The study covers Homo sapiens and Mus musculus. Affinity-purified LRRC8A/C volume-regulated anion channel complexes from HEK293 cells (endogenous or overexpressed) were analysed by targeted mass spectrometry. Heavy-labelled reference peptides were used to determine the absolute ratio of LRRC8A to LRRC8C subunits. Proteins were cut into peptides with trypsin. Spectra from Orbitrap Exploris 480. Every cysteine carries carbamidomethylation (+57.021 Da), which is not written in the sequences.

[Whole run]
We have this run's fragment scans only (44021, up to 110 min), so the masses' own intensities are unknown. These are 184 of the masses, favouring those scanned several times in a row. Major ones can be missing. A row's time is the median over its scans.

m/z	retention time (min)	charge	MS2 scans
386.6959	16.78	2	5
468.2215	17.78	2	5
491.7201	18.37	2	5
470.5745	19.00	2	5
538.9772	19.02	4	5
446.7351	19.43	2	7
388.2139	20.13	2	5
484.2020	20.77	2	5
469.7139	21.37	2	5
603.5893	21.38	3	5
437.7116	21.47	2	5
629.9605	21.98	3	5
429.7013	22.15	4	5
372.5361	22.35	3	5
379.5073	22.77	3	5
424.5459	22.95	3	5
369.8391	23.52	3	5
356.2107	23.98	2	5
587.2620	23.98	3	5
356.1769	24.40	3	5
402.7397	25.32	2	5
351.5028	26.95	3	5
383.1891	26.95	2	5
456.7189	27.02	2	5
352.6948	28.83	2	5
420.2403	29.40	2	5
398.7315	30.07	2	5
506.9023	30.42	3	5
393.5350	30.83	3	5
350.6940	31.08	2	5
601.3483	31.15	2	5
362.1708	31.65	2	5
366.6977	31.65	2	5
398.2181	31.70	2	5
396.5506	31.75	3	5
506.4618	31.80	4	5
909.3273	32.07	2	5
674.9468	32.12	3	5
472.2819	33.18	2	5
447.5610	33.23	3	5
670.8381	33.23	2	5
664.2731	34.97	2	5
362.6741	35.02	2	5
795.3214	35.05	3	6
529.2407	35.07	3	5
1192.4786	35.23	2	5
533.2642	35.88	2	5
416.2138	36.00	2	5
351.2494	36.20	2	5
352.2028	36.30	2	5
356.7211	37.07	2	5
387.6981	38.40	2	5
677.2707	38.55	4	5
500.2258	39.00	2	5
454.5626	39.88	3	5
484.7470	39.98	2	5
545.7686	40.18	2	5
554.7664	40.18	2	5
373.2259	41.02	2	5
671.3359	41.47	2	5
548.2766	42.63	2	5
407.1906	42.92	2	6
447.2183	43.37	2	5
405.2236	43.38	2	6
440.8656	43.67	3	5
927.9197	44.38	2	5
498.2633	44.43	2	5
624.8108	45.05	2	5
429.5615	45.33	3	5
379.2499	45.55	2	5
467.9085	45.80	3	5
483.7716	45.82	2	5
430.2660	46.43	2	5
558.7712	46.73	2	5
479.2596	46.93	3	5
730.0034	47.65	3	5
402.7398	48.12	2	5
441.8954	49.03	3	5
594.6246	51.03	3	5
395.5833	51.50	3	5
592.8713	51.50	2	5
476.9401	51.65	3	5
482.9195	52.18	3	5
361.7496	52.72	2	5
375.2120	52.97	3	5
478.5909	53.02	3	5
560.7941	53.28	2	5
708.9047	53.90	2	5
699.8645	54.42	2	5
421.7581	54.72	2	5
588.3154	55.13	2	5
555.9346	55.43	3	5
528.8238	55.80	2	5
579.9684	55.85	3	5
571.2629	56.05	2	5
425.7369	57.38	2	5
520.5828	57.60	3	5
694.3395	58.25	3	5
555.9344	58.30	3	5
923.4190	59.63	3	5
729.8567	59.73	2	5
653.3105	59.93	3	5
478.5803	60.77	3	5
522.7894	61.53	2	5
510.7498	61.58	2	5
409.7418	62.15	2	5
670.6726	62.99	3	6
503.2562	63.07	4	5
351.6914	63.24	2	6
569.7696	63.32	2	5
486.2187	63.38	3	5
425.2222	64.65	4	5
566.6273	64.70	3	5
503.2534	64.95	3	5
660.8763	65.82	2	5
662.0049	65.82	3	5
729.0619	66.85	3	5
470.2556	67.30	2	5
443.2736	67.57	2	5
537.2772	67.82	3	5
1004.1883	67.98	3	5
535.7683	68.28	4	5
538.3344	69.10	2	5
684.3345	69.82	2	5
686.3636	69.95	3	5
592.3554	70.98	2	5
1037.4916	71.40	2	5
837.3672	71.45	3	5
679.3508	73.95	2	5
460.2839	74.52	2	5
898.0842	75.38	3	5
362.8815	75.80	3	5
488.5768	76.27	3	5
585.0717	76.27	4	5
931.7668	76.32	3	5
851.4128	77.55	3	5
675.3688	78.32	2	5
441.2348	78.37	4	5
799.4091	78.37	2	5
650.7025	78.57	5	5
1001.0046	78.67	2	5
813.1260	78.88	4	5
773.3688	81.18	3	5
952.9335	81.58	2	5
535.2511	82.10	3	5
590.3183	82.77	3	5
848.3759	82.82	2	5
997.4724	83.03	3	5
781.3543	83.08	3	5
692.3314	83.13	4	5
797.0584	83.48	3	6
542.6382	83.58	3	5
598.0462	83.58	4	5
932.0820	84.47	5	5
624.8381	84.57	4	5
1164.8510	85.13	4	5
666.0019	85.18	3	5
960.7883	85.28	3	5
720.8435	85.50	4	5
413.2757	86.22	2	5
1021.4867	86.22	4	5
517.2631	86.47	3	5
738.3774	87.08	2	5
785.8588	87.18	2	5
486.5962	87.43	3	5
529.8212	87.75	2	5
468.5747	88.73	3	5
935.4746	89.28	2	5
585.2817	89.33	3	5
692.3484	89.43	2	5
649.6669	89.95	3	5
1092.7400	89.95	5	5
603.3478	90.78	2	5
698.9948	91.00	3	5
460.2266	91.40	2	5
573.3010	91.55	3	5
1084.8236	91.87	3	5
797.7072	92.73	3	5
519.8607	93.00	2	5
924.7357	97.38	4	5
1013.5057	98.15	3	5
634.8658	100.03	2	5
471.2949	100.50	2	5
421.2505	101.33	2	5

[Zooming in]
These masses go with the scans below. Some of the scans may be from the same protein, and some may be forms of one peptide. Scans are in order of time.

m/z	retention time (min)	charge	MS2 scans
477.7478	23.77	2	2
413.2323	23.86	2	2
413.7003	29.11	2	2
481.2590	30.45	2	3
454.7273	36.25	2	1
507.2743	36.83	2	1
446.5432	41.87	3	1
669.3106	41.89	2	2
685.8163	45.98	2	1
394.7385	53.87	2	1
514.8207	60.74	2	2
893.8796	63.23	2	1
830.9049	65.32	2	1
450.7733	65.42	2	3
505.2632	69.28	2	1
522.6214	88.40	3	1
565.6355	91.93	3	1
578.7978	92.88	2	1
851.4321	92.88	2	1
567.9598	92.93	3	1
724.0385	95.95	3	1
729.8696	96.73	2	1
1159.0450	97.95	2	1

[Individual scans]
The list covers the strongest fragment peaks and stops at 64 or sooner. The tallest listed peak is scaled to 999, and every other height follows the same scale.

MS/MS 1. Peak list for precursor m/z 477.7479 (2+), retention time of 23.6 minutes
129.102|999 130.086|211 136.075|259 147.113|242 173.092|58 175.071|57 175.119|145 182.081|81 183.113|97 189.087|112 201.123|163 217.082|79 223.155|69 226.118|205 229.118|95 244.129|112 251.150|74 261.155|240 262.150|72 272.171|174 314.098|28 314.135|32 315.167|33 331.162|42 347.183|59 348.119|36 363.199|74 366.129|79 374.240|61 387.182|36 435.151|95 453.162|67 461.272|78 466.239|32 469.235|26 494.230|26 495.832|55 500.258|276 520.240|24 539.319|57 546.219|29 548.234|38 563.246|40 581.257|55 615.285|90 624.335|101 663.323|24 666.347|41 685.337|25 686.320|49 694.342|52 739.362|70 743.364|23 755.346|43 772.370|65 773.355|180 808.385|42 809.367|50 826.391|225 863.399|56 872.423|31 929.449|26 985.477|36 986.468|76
Top candidate: KSDYSLNK
Confidence: 0.99
Protein: Syndetin (VPS50, Q96JG6)
What each peak is: 129.102: y1-H2O, 130.086: y1-NH3, 136.075: imm(Y), 147.113: y1, 244.129: y2-NH3, 261.155: y2, 314.135: b3-NH3, 315.167: internal SLN, 331.162: b3, 348.119: internal SDY-H2O, 366.129: internal SDY, 374.240: y3, 453.162: internal SDYS, 461.272: y4, 469.235: prec-NH3 2+, 494.230: b4, 563.246: b5-H2O, 581.257: b5, 624.335: y5, 666.347: a6, 694.342: b6, 739.362: y6, 808.385: b7, 809.367: y7-NH3, 826.391: y7
Likely co-fragmented peptide: IDSEGGVSANHTSR (3+, m/z 477.23): 175.119: y1, 229.118: b2, 262.150: y2, 363.199: y3, 500.258: y4, 685.337: y6, 772.370: y7, 985.477: y10

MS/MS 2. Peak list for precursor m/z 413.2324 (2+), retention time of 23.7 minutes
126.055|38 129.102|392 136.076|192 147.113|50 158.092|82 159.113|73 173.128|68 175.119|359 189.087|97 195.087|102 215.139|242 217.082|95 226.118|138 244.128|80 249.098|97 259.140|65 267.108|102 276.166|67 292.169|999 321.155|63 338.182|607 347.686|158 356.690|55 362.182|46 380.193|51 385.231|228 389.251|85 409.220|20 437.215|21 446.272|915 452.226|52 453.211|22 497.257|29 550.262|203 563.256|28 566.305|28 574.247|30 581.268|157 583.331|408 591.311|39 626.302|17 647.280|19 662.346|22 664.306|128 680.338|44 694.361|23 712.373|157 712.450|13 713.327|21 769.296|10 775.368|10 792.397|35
Top candidate: LEHGLTR
Confidence: 0.99
Protein: Syndetin (VPS50, Q96JG6)
What each peak is: 158.092: y1-NH3, 175.119: y1, 195.087: internal HG, 215.139: a2, 249.098: internal EH-H2O, 259.140: y2-NH3, 267.108: internal EH, 276.166: y2, 292.169: y5 2+, 347.686: y6-H2O 2+, 356.690: y6 2+, 362.182: b3-H2O, 380.193: b3, 389.251: y3, 409.220: a4, 437.215: b4, 446.272: y4, 566.305: y5-NH3, 583.331: y5, 694.361: y6-H2O, 712.373: y6
Likely co-fragmented peptide: ISEDKNPDYR (3+, m/z 412.87): 338.182: y2, 453.211: y3, 550.262: y4, 664.306: y5, 792.397: y6

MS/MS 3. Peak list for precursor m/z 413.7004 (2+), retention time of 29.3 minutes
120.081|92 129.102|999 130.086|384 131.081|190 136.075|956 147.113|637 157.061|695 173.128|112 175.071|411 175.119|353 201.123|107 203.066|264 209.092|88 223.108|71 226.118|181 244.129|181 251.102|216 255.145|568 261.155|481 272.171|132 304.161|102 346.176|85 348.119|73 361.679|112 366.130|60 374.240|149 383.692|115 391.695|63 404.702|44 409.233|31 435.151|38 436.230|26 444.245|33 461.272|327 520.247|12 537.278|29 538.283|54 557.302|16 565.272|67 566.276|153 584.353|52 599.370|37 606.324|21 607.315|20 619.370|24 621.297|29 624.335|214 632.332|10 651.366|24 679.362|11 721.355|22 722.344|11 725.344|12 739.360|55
Compared with scan 1, this peptide measures about 128.10 Da lighter. Recurring here: scan 1's y1, y2, y3, y4, y5 and y6. Shifted by that mass: scan 1's b3 to 203.066 (b2 here), b4 to 366.130 (b3 here).
Top candidate: SDYSLNK
Confidence: 0.99
Protein: Syndetin (VPS50, Q96JG6)
What each peak is: 129.102: y1-H2O, 130.086: y1-NH3, 136.075: imm(Y), 147.113: y1, 173.128: internal SL-CO, 175.071: a2, 201.123: internal SL, 203.066: b2, 223.108: internal YS-CO, 244.129: y2-NH3, 251.102: internal YS, 261.155: y2, 304.161: y5-NH3 2+, 348.119: b3-H2O, 366.130: b3, 374.240: y3, 435.151: b4-H2O, 444.245: y4-NH3, 461.272: y4, 606.324: y5-H2O, 624.335: y5, 721.355: y6-H2O, 739.360: y6

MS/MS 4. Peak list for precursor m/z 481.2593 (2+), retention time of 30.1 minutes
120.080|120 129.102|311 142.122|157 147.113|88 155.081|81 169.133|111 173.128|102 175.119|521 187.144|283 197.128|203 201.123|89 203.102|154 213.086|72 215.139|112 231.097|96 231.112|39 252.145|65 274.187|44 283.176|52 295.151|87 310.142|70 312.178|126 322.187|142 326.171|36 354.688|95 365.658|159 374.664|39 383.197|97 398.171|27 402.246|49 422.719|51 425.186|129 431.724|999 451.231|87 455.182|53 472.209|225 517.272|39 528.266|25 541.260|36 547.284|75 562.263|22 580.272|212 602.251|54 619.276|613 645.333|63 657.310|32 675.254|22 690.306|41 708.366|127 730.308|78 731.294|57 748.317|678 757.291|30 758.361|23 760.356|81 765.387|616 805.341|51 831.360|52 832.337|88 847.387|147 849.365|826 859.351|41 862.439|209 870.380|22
Top candidate: VPGKEEFR
Confidence: 0.99
Protein: Syndetin (VPS50, Q96JG6)
What each peak is: 120.080: imm(F), 169.133: a2, 175.119: y1, 197.128: b2, 283.176: internal PGK, 322.187: y2, 354.688: y5 2+, 383.197: y6 2+, 422.719: y7-H2O 2+, 431.724: y7 2+, 451.231: y3, 541.260: internal PGKEE, 562.263: y4-H2O, 580.272: y4, 708.366: y5, 765.387: y6, 862.439: y7

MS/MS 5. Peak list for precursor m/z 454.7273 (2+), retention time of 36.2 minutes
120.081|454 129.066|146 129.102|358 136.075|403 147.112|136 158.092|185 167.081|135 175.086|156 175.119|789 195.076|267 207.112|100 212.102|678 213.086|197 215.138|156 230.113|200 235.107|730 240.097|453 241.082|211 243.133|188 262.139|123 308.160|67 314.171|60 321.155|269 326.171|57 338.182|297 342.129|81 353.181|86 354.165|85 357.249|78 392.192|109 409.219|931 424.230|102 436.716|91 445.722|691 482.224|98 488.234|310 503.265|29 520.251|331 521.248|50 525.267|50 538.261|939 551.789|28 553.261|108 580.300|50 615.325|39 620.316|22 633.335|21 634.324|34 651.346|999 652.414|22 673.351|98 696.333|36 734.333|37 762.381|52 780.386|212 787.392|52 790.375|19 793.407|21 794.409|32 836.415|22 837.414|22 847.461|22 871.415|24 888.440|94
Top candidate: QELEAYR
Confidence: 0.99
Protein: Syndetin (VPS50, Q96JG6)
What each peak is: 136.075: imm(Y), 158.092: y1-NH3, 175.119: y1, 207.112: internal AY-CO, 215.138: internal EL-CO, 230.113: a2, 235.107: internal AY, 240.097: b2-H2O, 241.082: b2-NH3, 243.133: internal EL, 314.171: internal LEA, 321.155: y2-NH3, 338.182: y2, 353.181: b3-H2O, 354.165: b3-NH3, 392.192: y3-NH3, 409.219: y3, 445.722: prec-H2O 2+, 482.224: b4-H2O, 520.251: y4-H2O, 538.261: y4, 553.261: b5-H2O, 633.335: y5-H2O, 634.324: y5-NH3, 651.346: y5, 734.333: b6, 762.381: y6-H2O, 780.386: y6

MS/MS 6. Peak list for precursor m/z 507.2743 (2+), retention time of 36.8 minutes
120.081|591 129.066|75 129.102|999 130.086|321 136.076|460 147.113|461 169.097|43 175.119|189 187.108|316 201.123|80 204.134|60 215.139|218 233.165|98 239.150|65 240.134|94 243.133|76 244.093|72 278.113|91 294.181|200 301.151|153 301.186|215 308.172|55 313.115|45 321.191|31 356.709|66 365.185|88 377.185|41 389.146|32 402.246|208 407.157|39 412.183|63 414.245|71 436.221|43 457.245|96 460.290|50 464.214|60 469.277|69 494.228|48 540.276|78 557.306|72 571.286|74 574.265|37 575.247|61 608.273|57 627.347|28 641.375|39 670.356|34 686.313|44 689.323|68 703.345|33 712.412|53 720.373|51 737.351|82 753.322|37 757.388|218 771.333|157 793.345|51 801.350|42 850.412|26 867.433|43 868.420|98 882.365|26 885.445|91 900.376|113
Top candidate: KQSVNYFK
Confidence: 0.99
Protein: Syndetin (VPS50, Q96JG6)
What each peak is: 120.081: imm(F), 129.102: y1-H2O, 130.086: y1-NH3, 136.076: imm(Y), 147.113: y1, 169.097: internal SV-H2O, 187.108: internal SV, 239.150: b2-H2O, 240.134: b2-NH3, 278.113: internal NY, 294.181: y2, 301.151: internal SVN, 377.185: internal VNY, 457.245: y3, 464.214: internal SVNY, 540.276: b5-NH3, 557.306: b5, 571.286: y4, 670.356: y5, 703.345: b6-NH3, 720.373: b6, 757.388: y6, 850.412: b7-NH3, 867.433: b7, 868.420: y7-NH3, 885.445: y7

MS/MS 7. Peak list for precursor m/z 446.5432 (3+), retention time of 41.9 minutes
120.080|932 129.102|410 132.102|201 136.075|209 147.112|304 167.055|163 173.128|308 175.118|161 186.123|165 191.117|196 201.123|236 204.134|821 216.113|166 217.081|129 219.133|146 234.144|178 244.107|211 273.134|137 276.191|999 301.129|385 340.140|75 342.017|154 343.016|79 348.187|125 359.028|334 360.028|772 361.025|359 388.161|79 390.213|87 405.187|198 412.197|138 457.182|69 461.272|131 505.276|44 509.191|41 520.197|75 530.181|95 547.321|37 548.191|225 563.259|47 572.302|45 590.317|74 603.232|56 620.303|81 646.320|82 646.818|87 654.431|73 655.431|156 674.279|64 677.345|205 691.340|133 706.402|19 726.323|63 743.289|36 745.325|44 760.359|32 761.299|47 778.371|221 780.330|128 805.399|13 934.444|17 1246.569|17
Top candidate: HYSCISELNSK
Confidence: 0.99
Protein: Syndetin (VPS50, Q96JG6)
What each peak is: 129.102: y1-H2O, 136.075: imm(Y), 147.112: y1, 234.144: y2, 273.134: a2, 301.129: b2, 348.187: y3, 388.161: b3, 461.272: y4, 520.197: a4, 530.181: b4-H2O, 548.191: b4, 572.302: y5-H2O, 590.317: y5, 677.345: y6

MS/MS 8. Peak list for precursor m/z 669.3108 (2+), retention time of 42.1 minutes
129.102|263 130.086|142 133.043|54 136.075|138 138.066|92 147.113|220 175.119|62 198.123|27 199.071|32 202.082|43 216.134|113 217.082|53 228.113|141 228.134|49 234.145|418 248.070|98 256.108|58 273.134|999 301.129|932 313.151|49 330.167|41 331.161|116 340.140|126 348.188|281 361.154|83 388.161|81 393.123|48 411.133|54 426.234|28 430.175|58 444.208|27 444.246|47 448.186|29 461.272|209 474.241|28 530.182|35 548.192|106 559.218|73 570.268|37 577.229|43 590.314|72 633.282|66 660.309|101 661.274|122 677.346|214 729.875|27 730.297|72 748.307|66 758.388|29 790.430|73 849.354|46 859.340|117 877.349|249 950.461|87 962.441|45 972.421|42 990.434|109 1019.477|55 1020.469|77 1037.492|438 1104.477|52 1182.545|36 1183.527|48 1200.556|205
The same neutral mass as scan 7, in a different charge state and at about the same time. The peaks in common include that scan's b3, b4, y1, y2, y3, y4, y5 and y6.
Top candidate: HYSCISELNSK
Confidence: 0.99
Protein: Syndetin (VPS50, Q96JG6)
What each peak is: 129.102: y1-H2O, 130.086: y1-NH3, 133.043: imm(C(cam)), 136.075: imm(Y), 147.113: y1, 199.071: internal SE-H2O, 202.082: internal NS, 216.134: y2-H2O, 217.082: internal SE, 228.134: internal LN, 234.145: y2, 248.070: internal SC, 273.134: a2, 301.129: b2, 330.167: y6-H2O 2+, 331.161: y3-NH3, 348.188: y3, 361.154: internal SCI, 388.161: b3, 393.123: internal YSC-H2O, 411.133: internal YSC, 430.175: b7-H2O 2+, 444.208: internal SELN, 444.246: y4-NH3, 448.186: internal SCIS, 461.272: y4, 530.182: b4-H2O, 548.192: b4, 590.314: y5, 633.282: a5, 660.309: prec-H2O 2+, 661.274: b5, 677.346: y6, 730.297: b6-H2O, 748.307: b6, 790.430: y7, 849.354: a7, 859.340: b7-H2O, 877.349: b7, 950.461: y8, 962.441: a8, 972.421: b8-H2O, 990.434: b8, 1019.477: y9-H2O, 1020.469: y9-NH3, 1037.492: y9, 1104.477: b9, 1182.545: y10-H2O, 1183.527: y10-NH3, 1200.556: y10

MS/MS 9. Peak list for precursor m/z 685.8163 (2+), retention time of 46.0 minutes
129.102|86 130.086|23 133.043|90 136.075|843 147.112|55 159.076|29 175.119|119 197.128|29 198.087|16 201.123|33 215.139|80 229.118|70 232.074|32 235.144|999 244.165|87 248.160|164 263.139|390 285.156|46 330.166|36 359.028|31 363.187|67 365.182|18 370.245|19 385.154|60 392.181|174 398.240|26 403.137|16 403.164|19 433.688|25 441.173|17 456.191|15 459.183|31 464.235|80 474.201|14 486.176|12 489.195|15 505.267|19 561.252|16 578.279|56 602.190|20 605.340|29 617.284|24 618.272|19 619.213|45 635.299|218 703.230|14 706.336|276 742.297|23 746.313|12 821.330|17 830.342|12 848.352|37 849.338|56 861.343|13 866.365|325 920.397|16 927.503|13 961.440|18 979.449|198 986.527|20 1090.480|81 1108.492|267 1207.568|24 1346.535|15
Top candidate: YVELCAGNTDTK
Confidence: 0.99
Protein: Syndetin (VPS50, Q96JG6)
What each peak is: 129.102: y1-H2O, 130.086: y1-NH3, 133.043: imm(C(cam)), 136.075: imm(Y), 147.112: y1, 201.123: internal VE-CO, 229.118: internal VE, 232.074: internal CA, 235.144: a2, 248.160: y2, 263.139: b2, 363.187: y3, 385.154: internal ELC-H2O, 392.181: b3, 403.137: internal CAGN, 403.164: internal ELC, 433.688: y8 2+, 464.235: y4, 474.201: internal ELCA, 505.267: b4, 561.252: y5-NH3, 578.279: y5, 617.284: y6-H2O, 618.272: y6-NH3, 635.299: y6, 706.336: y7, 848.352: y8-H2O, 849.338: y8-NH3, 866.365: y8, 961.440: y9-H2O, 979.449: y9, 1090.480: y10-H2O, 1108.492: y10, 1207.568: y11

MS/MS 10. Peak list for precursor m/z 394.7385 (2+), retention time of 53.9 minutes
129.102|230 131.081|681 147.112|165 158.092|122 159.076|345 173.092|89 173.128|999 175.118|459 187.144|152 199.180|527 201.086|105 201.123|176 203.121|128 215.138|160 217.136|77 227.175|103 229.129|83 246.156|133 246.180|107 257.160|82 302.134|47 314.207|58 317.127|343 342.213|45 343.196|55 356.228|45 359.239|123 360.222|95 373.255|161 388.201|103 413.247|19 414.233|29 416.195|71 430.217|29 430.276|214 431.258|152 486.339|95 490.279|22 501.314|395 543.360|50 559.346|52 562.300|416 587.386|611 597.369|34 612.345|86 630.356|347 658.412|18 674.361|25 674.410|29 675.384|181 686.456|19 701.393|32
Top candidate: LLMANVK
Confidence: 0.99
Protein: Syndetin (VPS50, Q96JG6)
What each peak is: 129.102: y1-H2O, 147.112: y1, 199.180: a2, 227.175: b2, 246.180: y2, 317.127: internal MAN, 342.213: y3-H2O, 343.196: y3-NH3, 360.222: y3, 413.247: y4-H2O, 414.233: y4-NH3, 416.195: internal MANV, 431.258: y4, 562.300: y5, 675.384: y6

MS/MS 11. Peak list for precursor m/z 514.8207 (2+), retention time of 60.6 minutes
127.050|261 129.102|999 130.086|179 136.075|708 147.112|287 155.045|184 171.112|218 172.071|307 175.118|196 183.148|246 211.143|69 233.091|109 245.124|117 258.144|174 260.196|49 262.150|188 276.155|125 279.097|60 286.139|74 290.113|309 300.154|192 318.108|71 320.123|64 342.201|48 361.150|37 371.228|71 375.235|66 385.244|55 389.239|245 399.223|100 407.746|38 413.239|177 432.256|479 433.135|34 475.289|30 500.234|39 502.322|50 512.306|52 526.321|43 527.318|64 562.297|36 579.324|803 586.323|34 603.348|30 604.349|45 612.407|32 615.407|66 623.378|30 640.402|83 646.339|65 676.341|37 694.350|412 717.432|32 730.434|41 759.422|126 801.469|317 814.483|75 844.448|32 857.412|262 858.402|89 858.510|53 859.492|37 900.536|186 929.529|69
Top candidate: KVADLILEK
Confidence: 0.99
Protein: Syndetin (VPS50, Q96JG6)
What each peak is: 129.102: y1-H2O, 130.086: y1-NH3, 147.112: y1, 211.143: b2-NH3, 258.144: y2-H2O, 276.155: y2, 286.139: internal VAD, 300.154: internal ADL, 342.201: internal DLI, 371.228: y3-H2O, 389.239: y3, 399.223: internal VADL, 413.239: internal ADLI, 502.322: y4, 527.318: b5, 612.407: a6, 615.407: y5, 623.378: b6-NH3, 640.402: b6, 730.434: y6, 801.469: y7, 900.536: y8
Likely co-fragmented peptide: GNYDFGISR (2+, m/z 514.74): 172.071: b2, 175.118: y1, 262.150: y2, 375.235: y3, 432.256: y4, 579.324: y5, 694.350: y6, 857.412: y7

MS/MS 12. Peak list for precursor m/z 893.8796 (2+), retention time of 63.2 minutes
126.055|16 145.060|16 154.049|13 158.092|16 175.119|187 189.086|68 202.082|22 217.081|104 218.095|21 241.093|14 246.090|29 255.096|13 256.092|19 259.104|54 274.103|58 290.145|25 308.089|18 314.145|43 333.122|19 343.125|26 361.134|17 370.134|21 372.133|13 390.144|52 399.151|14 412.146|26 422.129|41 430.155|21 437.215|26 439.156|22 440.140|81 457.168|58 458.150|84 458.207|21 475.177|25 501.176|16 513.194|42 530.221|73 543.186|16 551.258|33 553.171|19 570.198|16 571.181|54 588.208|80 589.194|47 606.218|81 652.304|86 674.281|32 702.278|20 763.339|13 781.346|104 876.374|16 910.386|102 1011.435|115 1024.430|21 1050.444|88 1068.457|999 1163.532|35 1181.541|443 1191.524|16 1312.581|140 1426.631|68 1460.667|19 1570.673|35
Top candidate: SEGSNMIGTEETNFDR
Confidence: 0.99
Protein: Syndetin (VPS50, Q96JG6)
What each peak is: 145.060: internal GS, 158.092: y1-NH3, 175.119: y1, 189.086: a2, 202.082: internal SN, 217.081: b2, 218.095: internal NM-CO, 241.093: internal GSN-H2O, 246.090: internal NM, 256.092: b3-H2O, 259.104: internal GSN, 274.103: b3, 290.145: y2, 333.122: internal SNM, 343.125: b4-H2O, 361.134: b4, 390.144: internal GSNM, 437.215: y3, 457.168: b5-H2O, 458.150: b5-NH3, 475.177: b5, 551.258: y4, 588.208: b6-H2O, 589.194: b6-NH3, 606.218: b6, 652.304: y5, 702.278: b7-NH3, 763.339: y6-H2O, 781.346: y6, 910.386: y7, 1011.435: y8, 1050.444: y9-H2O, 1068.457: y9, 1163.532: y10-H2O, 1181.541: y10, 1312.581: y11, 1426.631: y12, 1570.673: y14

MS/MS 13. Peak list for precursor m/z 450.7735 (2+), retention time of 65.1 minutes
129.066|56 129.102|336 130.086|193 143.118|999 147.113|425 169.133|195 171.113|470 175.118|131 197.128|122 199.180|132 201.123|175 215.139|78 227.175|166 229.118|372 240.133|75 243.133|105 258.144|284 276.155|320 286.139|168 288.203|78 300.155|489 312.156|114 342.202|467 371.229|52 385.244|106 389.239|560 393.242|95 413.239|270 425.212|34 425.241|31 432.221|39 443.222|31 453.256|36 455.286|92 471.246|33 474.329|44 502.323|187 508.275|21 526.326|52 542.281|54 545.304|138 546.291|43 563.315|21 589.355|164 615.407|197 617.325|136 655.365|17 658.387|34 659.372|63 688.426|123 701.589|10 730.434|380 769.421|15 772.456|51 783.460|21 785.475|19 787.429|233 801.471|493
Compared with scan 11, this peptide measures about 128.09 Da lighter. Shared peaks include scan 11's y1, y2, y3, y4, y5, y6 and y7.
Top candidate: VADLILEK
Confidence: 0.99
Protein: Syndetin (VPS50, Q96JG6)
What each peak is: 129.102: y1-H2O, 130.086: y1-NH3, 143.118: a2, 147.113: y1, 171.113: b2, 199.180: internal LI-CO, 201.123: internal DL-CO, 215.139: internal LE-CO, 227.175: internal LI, 229.118: internal DL, 243.133: internal LE, 258.144: a3, 276.155: y2, 286.139: b3, 300.155: internal ADL, 342.202: internal DLI, 371.229: y3-H2O, 389.239: y3, 413.239: internal ADLI, 455.286: internal DLIL, 502.323: y4, 615.407: y5, 730.434: y6, 783.460: y7-H2O, 801.471: y7

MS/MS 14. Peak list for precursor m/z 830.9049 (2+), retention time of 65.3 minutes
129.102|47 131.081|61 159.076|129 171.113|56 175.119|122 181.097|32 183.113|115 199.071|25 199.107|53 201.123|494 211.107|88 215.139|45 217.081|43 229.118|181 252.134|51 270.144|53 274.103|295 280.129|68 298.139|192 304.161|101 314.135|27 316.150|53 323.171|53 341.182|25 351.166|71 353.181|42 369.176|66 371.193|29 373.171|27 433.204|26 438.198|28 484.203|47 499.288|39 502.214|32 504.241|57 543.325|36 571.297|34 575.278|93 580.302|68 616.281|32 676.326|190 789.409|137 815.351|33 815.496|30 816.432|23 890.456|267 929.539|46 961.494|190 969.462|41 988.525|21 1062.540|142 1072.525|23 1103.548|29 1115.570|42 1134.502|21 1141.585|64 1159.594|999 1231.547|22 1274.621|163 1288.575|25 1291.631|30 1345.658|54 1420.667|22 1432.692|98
Top candidate: EVSADPTATLTAAEER
Confidence: 0.99
Protein: Syndetin (VPS50, Q96JG6)
What each peak is: 131.081: internal SA-CO, 159.076: internal SA, 171.113: internal PT-CO, 175.119: y1, 181.097: internal PT-H2O, 199.107: internal PT, 201.123: a2, 211.107: b2-H2O, 215.139: internal TL, 229.118: b2, 252.134: internal PTA-H2O, 270.144: internal PTA, 274.103: internal SAD, 298.139: b3-H2O, 304.161: y2, 314.135: internal DPT, 316.150: b3, 369.176: b4-H2O, 371.193: internal PTAT, 373.171: internal VSAD, 433.204: y3, 484.203: b5-H2O, 502.214: b5, 504.241: y4, 571.297: y11-H2O 2+, 575.278: y5, 580.302: y11 2+, 676.326: y6, 789.409: y7, 890.456: y8, 961.494: y9, 1062.540: y10, 1141.585: y11-H2O, 1159.594: y11, 1274.621: y12, 1345.658: y13, 1432.692: y14

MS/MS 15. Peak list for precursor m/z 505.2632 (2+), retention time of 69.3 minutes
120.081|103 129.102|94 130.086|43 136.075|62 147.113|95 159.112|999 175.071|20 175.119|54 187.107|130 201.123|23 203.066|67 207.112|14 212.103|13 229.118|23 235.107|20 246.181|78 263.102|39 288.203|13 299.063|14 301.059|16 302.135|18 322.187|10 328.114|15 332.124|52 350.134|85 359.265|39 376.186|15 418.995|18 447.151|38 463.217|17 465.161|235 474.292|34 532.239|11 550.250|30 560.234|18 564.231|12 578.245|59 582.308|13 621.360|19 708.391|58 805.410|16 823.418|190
Top candidate: SVDSFDIVK
Confidence: 0.99
Protein: Syndetin (VPS50, Q96JG6)
What each peak is: 120.081: imm(F), 129.102: y1-H2O, 130.086: y1-NH3, 147.113: y1, 159.112: a2, 175.071: internal DS-CO, 187.107: b2, 201.123: internal DI-CO, 203.066: internal DS, 207.112: internal SF-CO, 229.118: internal DI, 235.107: internal SF, 246.181: y2, 263.102: internal FD, 302.135: b3, 332.124: internal DSF-H2O, 350.134: internal DSF, 359.265: y3, 376.186: internal FDI, 463.217: internal SFDI, 465.161: internal DSFD, 474.292: y4, 621.360: y5, 708.391: y6, 805.410: y7-H2O, 823.418: y7

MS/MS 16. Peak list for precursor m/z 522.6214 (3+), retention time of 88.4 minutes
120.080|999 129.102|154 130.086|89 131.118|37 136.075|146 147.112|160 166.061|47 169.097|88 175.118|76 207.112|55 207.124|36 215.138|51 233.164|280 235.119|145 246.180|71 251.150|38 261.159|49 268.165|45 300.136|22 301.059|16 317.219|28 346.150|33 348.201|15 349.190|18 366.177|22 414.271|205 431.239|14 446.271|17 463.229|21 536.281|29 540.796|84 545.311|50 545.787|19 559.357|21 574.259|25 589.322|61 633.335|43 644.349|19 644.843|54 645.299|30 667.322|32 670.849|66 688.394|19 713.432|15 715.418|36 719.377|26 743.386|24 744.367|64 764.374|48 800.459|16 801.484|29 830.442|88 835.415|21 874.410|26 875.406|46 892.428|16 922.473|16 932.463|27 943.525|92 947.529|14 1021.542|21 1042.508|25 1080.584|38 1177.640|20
Top candidate: FLQPHLDAVMPAVK
Confidence: 0.99
Protein: Syndetin (VPS50, Q96JG6)
What each peak is: 120.080: imm(F), 129.102: y1-H2O, 130.086: y1-NH3, 147.112: y1, 169.097: internal PA, 207.124: internal PH-CO, 233.164: a2, 235.119: internal PH, 246.180: y2, 251.150: internal HL, 261.159: b2, 268.165: internal PAV, 300.136: internal MPA, 317.219: y3, 348.201: internal PHL, 366.177: internal HLD, 414.271: y4, 463.229: internal PHLD, 540.796: y10 2+, 545.311: y5, 589.322: y11 2+, 633.335: internal PHLDAV, 644.349: y12-H2O 2+, 644.843: y12-NH3 2+, 715.418: y7, 830.442: y8, 922.473: b8, 943.525: y9, 1021.542: b9, 1080.584: y10, 1177.640: y11

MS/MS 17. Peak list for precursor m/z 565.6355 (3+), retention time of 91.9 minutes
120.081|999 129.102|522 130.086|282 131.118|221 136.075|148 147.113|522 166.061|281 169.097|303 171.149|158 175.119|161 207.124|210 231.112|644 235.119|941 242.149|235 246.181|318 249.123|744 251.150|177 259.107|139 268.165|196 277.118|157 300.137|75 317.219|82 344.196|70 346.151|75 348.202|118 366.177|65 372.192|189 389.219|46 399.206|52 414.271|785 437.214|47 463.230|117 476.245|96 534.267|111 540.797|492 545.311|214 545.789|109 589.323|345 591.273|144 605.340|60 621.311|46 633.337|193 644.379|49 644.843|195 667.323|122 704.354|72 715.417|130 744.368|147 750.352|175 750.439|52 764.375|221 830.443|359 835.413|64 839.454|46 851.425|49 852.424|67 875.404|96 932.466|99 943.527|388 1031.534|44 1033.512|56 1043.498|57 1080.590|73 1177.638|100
Relative to scan 16, the neutral mass is about 129.04 Da heavier. Shared peaks include scan 16's y5, y7, y8, y9, y10, y10 2+, y11 and y11 2+.
Top candidate: EFLQPHLDAVMPAVK
Confidence: 0.99
Protein: Syndetin (VPS50, Q96JG6)
What each peak is: 120.081: imm(F), 129.102: y1-H2O, 130.086: y1-NH3, 147.113: y1, 169.097: internal PA, 207.124: internal PH-CO, 235.119: internal PH, 242.149: internal LQ, 246.181: y2, 249.123: a2, 251.150: internal HL, 259.107: b2-H2O, 268.165: internal PAV, 277.118: b2, 300.137: internal MPA, 317.219: y3, 348.202: internal PHL, 366.177: internal HLD, 372.192: b3-H2O, 389.219: internal FLQ, 399.206: internal AVMP, 414.271: y4, 437.214: internal HLDA, 463.230: internal PHLD, 534.267: internal PHLDA, 540.797: y10 2+, 545.311: y5, 589.323: y11 2+, 633.337: internal PHLDAV, 644.379: y6, 644.843: y12-NH3 2+, 715.417: y7, 830.443: y8, 943.527: y9, 1033.512: b9-H2O, 1080.590: y10, 1177.638: y11

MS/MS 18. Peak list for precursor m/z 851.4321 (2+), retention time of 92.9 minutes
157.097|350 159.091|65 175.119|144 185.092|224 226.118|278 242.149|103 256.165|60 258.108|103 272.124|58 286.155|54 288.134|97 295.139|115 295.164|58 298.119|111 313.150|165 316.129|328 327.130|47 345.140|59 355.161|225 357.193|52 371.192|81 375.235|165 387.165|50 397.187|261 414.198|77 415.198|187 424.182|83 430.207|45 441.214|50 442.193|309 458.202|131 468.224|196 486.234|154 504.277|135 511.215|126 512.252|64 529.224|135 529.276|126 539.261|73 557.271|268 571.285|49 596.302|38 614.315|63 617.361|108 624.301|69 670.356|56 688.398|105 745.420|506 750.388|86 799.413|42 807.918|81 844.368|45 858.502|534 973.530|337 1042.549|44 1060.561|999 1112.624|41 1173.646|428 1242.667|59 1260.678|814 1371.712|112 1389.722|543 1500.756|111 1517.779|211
Top candidate: SPQESLSDLGAIESLR
Confidence: 0.99
Protein: Syndetin (VPS50, Q96JG6)
What each peak is: 157.097: a2, 175.119: y1, 185.092: b2, 226.118: internal PQ, 242.149: internal LGA, 258.108: internal QE, 295.139: b3-H2O, 313.150: b3, 327.130: internal QES-H2O, 345.140: internal QES, 355.161: internal PQE, 371.192: internal GAIE, 375.235: y3, 414.198: a4, 424.182: b4-H2O, 442.193: b4, 504.277: y4, 511.215: b5-H2O, 529.224: b5, 617.361: y5, 624.301: b6-H2O, 688.398: y6, 745.420: y7, 750.388: y14-H2O 2+, 799.413: y15-NH3 2+, 807.918: y15 2+, 844.368: b8, 858.502: y8, 973.530: y9, 1042.549: y10-H2O, 1060.561: y10, 1173.646: y11, 1242.667: y12-H2O, 1260.678: y12, 1371.712: y13-H2O, 1389.722: y13, 1500.756: y14-NH3, 1517.779: y14

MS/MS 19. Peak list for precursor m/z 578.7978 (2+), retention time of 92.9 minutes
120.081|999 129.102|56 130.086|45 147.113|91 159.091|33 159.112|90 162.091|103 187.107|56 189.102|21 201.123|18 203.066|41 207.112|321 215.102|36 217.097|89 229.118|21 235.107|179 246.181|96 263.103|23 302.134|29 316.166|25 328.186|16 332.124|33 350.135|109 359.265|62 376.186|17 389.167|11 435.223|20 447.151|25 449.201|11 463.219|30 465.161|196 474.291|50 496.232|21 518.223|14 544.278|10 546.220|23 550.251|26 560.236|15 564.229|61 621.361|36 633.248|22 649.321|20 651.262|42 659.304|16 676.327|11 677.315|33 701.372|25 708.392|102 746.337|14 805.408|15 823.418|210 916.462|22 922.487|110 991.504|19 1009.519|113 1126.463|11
Against scan 15, this peptide measures about 147.07 Da heavier. Recurring here: scan 15's y1, y2, y3, y4, y5, y6 and y7. Moved by the same mass: scan 15's b3 to 449.201 (b4 here).
Top candidate: FSVDSFDIVK
Confidence: 0.99
Protein: Syndetin (VPS50, Q96JG6)
What each peak is: 120.081: imm(F), 129.102: y1-H2O, 130.086: y1-NH3, 147.113: y1, 159.112: internal SV-CO, 187.107: internal SV, 201.123: internal DI-CO, 203.066: internal DS, 207.112: a2, 215.102: internal VD, 217.097: b2-H2O, 229.118: internal DI, 235.107: b2, 246.181: y2, 263.103: internal FD, 302.134: internal SVD, 316.166: b3-H2O, 328.186: internal DIV, 332.124: internal DSF-H2O, 350.135: internal DSF, 359.265: y3, 376.186: internal FDI, 389.167: internal SVDS, 449.201: b4, 463.219: internal SFDI, 465.161: internal DSFD, 474.291: y4, 518.223: b5-H2O, 621.361: y5, 708.392: y6, 805.408: y7-H2O, 823.418: y7, 922.487: y8, 991.504: y9-H2O, 1009.519: y9

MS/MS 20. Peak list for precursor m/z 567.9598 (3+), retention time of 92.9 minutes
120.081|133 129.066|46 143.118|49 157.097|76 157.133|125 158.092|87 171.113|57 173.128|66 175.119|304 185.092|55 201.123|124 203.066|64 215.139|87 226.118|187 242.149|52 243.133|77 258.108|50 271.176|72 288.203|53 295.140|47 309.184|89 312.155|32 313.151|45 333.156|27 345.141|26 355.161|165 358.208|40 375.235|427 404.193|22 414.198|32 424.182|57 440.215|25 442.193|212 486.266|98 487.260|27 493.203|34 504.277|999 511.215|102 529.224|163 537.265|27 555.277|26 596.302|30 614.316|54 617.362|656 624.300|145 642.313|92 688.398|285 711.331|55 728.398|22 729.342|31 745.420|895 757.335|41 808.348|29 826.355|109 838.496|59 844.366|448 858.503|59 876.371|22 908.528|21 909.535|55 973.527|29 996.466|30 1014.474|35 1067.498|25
Same neutral mass as scan 18, at another charge and at about the same time. Recurring here: scan 18's y1, y3, y4, y5, y6, y7, y8 and y9.
Top candidate: SPQESLSDLGAIESLR
Confidence: 0.99
Protein: Syndetin (VPS50, Q96JG6)
What each peak is: 129.066: internal GA, 143.118: internal LG-CO, 157.097: a2, 158.092: y1-NH3, 171.113: internal LG, 173.128: internal SL-CO, 175.119: y1, 185.092: b2, 201.123: internal SL, 203.066: internal SD, 215.139: internal IE-CO, 226.118: internal PQ, 242.149: internal LGA, 243.133: internal IE, 258.108: internal QE, 271.176: y2-NH3, 288.203: y2, 295.140: b3-H2O, 309.184: y5 2+, 313.151: b3, 345.141: internal QES, 355.161: internal PQE, 358.208: y3-NH3, 375.235: y3, 414.198: a4, 424.182: b4-H2O, 442.193: b4, 486.266: y4-H2O, 504.277: y4, 511.215: b5-H2O, 529.224: b5, 555.277: internal PQESL, 614.316: a6, 617.362: y5, 624.300: b6-H2O, 642.313: b6, 688.398: y6, 711.331: b7-H2O, 728.398: y7-NH3, 729.342: b7, 745.420: y7, 826.355: b8-H2O, 844.366: b8, 858.503: y8, 973.527: y9, 996.466: b10-H2O, 1014.474: b10, 1067.498: b11-H2O

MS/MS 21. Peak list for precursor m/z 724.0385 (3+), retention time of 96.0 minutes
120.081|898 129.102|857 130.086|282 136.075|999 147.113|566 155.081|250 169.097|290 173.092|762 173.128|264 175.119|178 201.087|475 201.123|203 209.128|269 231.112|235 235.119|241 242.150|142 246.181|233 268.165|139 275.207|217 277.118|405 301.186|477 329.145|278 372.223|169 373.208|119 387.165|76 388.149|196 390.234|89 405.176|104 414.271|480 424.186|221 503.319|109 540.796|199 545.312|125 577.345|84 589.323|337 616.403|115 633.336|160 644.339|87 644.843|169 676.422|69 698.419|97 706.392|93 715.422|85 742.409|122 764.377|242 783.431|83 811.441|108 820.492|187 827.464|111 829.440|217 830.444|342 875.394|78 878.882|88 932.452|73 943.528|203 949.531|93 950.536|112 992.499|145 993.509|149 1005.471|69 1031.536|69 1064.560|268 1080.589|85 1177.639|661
Compared with scan 17, this peptide measures about 475.21 Da heavier. The peaks in common include that scan's y5, y7, y8, y9, y10, y10 2+, y11 and y11 2+.
Top candidate: AEQFEFLQPHLDAVMPAVK
Confidence: 0.99
Protein: Syndetin (VPS50, Q96JG6)
What each peak is: 120.081: imm(F), 129.102: y1-H2O, 130.086: y1-NH3, 147.113: y1, 169.097: internal PA, 173.092: a2, 201.087: b2, 235.119: internal PH, 242.150: internal LQ, 246.181: y2, 268.165: internal PAV, 277.118: internal FE, 329.145: b3, 387.165: internal EQF-H2O, 405.176: internal EQF, 414.271: y4, 424.186: internal FEF, 540.796: y10 2+, 545.312: y5, 589.323: y11 2+, 633.336: internal PHLDAV, 644.843: y12-NH3 2+, 715.422: y7, 783.431: y14 2+, 830.444: y8, 943.528: y9, 1080.589: y10, 1177.639: y11

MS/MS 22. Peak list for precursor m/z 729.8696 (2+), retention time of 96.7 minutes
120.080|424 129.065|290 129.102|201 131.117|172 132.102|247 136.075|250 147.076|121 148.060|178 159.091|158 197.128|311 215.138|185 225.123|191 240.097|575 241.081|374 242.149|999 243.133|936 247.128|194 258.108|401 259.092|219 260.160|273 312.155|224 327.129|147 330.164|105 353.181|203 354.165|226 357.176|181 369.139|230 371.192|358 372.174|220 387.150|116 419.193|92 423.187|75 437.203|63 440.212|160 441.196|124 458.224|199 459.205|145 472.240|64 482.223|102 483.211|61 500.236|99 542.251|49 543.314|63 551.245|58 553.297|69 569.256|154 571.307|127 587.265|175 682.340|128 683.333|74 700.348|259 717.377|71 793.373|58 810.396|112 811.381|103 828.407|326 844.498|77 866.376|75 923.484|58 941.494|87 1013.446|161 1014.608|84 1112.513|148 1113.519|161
Top candidate: LQDTLEQIEEQL
Confidence: 0.99
Protein: Syndetin (VPS50, Q96JG6)
What each peak is: 132.102: y1, 197.128: internal TL-H2O, 215.138: internal TL, 225.123: b2-NH3, 240.097: internal EQ-H2O, 241.081: internal EE-H2O, 242.149: b2, 243.133: y2-NH3, 258.108: internal EQ, 259.092: internal EE, 260.160: y2, 312.155: internal DTL-H2O, 330.164: internal DTL, 357.176: b3, 369.139: internal EEQ-H2O, 371.192: y3-H2O, 372.174: y3-NH3, 387.150: internal EEQ, 440.212: b4-H2O, 441.196: b4-NH3, 458.224: b4, 459.205: internal DTLE, 472.240: internal TLEQ, 500.236: y4-H2O, 543.314: a5, 553.297: b5-H2O, 571.307: b5, 682.340: b6-H2O, 700.348: b6, 810.396: b7-H2O, 811.381: b7-NH3, 828.407: b7, 923.484: b8-H2O, 941.494: b8

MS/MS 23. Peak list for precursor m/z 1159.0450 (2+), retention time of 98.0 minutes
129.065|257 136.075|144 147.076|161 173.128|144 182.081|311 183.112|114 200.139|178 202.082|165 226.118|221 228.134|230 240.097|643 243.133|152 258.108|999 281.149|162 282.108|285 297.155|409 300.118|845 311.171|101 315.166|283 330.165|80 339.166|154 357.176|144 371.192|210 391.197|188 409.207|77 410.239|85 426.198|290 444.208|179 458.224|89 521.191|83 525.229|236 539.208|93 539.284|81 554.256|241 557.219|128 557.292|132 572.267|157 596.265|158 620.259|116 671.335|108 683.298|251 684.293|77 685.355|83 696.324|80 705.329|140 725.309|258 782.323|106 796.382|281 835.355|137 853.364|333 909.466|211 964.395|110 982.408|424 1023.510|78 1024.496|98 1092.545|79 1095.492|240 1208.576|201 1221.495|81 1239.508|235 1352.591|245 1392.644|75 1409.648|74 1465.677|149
Top candidate: EQPSDPQAEQELINSIEQVY
Confidence: 0.99
Protein: Syndetin (VPS50, Q96JG6)
What each peak is: 136.075: imm(Y), 182.081: y1, 240.097: b2-H2O, 258.108: b2, 281.149: y2, 282.108: internal PSD-H2O, 297.155: internal PQA, 300.118: internal PSD, 315.166: internal INS, 330.165: internal SIE, 339.166: internal EQV-H2O, 357.176: internal EQV, 371.192: internal QEL, 391.197: y3-H2O, 409.207: y3, 426.198: internal PQAE, 444.208: internal NSIE, 458.224: internal SIEQ, 525.229: internal PSDPQ, 539.208: b5-H2O, 554.256: internal PQAEQ, 557.219: b5, 596.265: internal PSDPQA, 683.298: internal PQAEQE, 782.323: b7, 835.355: b8-H2O, 853.364: b8, 964.395: b9-H2O, 982.408: b9, 1221.495: b11-H2O, 1239.508: b11, 1352.591: b12, 1465.677: b13

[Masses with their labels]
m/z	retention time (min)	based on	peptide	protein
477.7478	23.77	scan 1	KSDYSLNK	VPS50
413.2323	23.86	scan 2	LEHGLTR	VPS50
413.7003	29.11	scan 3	SDYSLNK	VPS50
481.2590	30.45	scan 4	VPGKEEFR	VPS50
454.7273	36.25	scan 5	QELEAYR	VPS50
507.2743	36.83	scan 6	KQSVNYFK	VPS50
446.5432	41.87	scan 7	HYSCISELNSK	VPS50
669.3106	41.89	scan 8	HYSCISELNSK	VPS50
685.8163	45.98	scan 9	YVELCAGNTDTK	VPS50
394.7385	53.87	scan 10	LLMANVK	VPS50
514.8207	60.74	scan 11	KVADLILEK	VPS50
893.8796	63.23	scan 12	SEGSNMIGTEETNFDR	VPS50
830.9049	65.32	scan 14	EVSADPTATLTAAEER	VPS50
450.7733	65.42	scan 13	VADLILEK	VPS50
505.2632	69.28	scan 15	SVDSFDIVK	VPS50
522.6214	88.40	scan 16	FLQPHLDAVMPAVK	VPS50
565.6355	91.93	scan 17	EFLQPHLDAVMPAVK	VPS50
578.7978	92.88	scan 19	FSVDSFDIVK	VPS50
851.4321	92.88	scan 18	SPQESLSDLGAIESLR	VPS50
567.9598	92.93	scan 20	SPQESLSDLGAIESLR	VPS50
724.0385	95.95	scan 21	AEQFEFLQPHLDAVMPAVK	VPS50
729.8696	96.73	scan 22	LQDTLEQIEEQL	VPS50
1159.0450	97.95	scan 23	EQPSDPQAEQELINSIEQVY	VPS50

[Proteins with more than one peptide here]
- Scans 1, 2, 3, 4, 5, 6, 7, 8, 9, 10, 11, 12, 13, 14, 15, 16, 17, 18, 19, 20, 21, 22 and 23: 21 peptides of Syndetin (VPS50, Q96JG6). These scans cover residues 15-38, 42-71, 84-90, 103-111, 215-237, 292-303, 358-373, 380-386, 443-450, 594-601, 687-702, 740-758 and 796-802 of its 964 residues.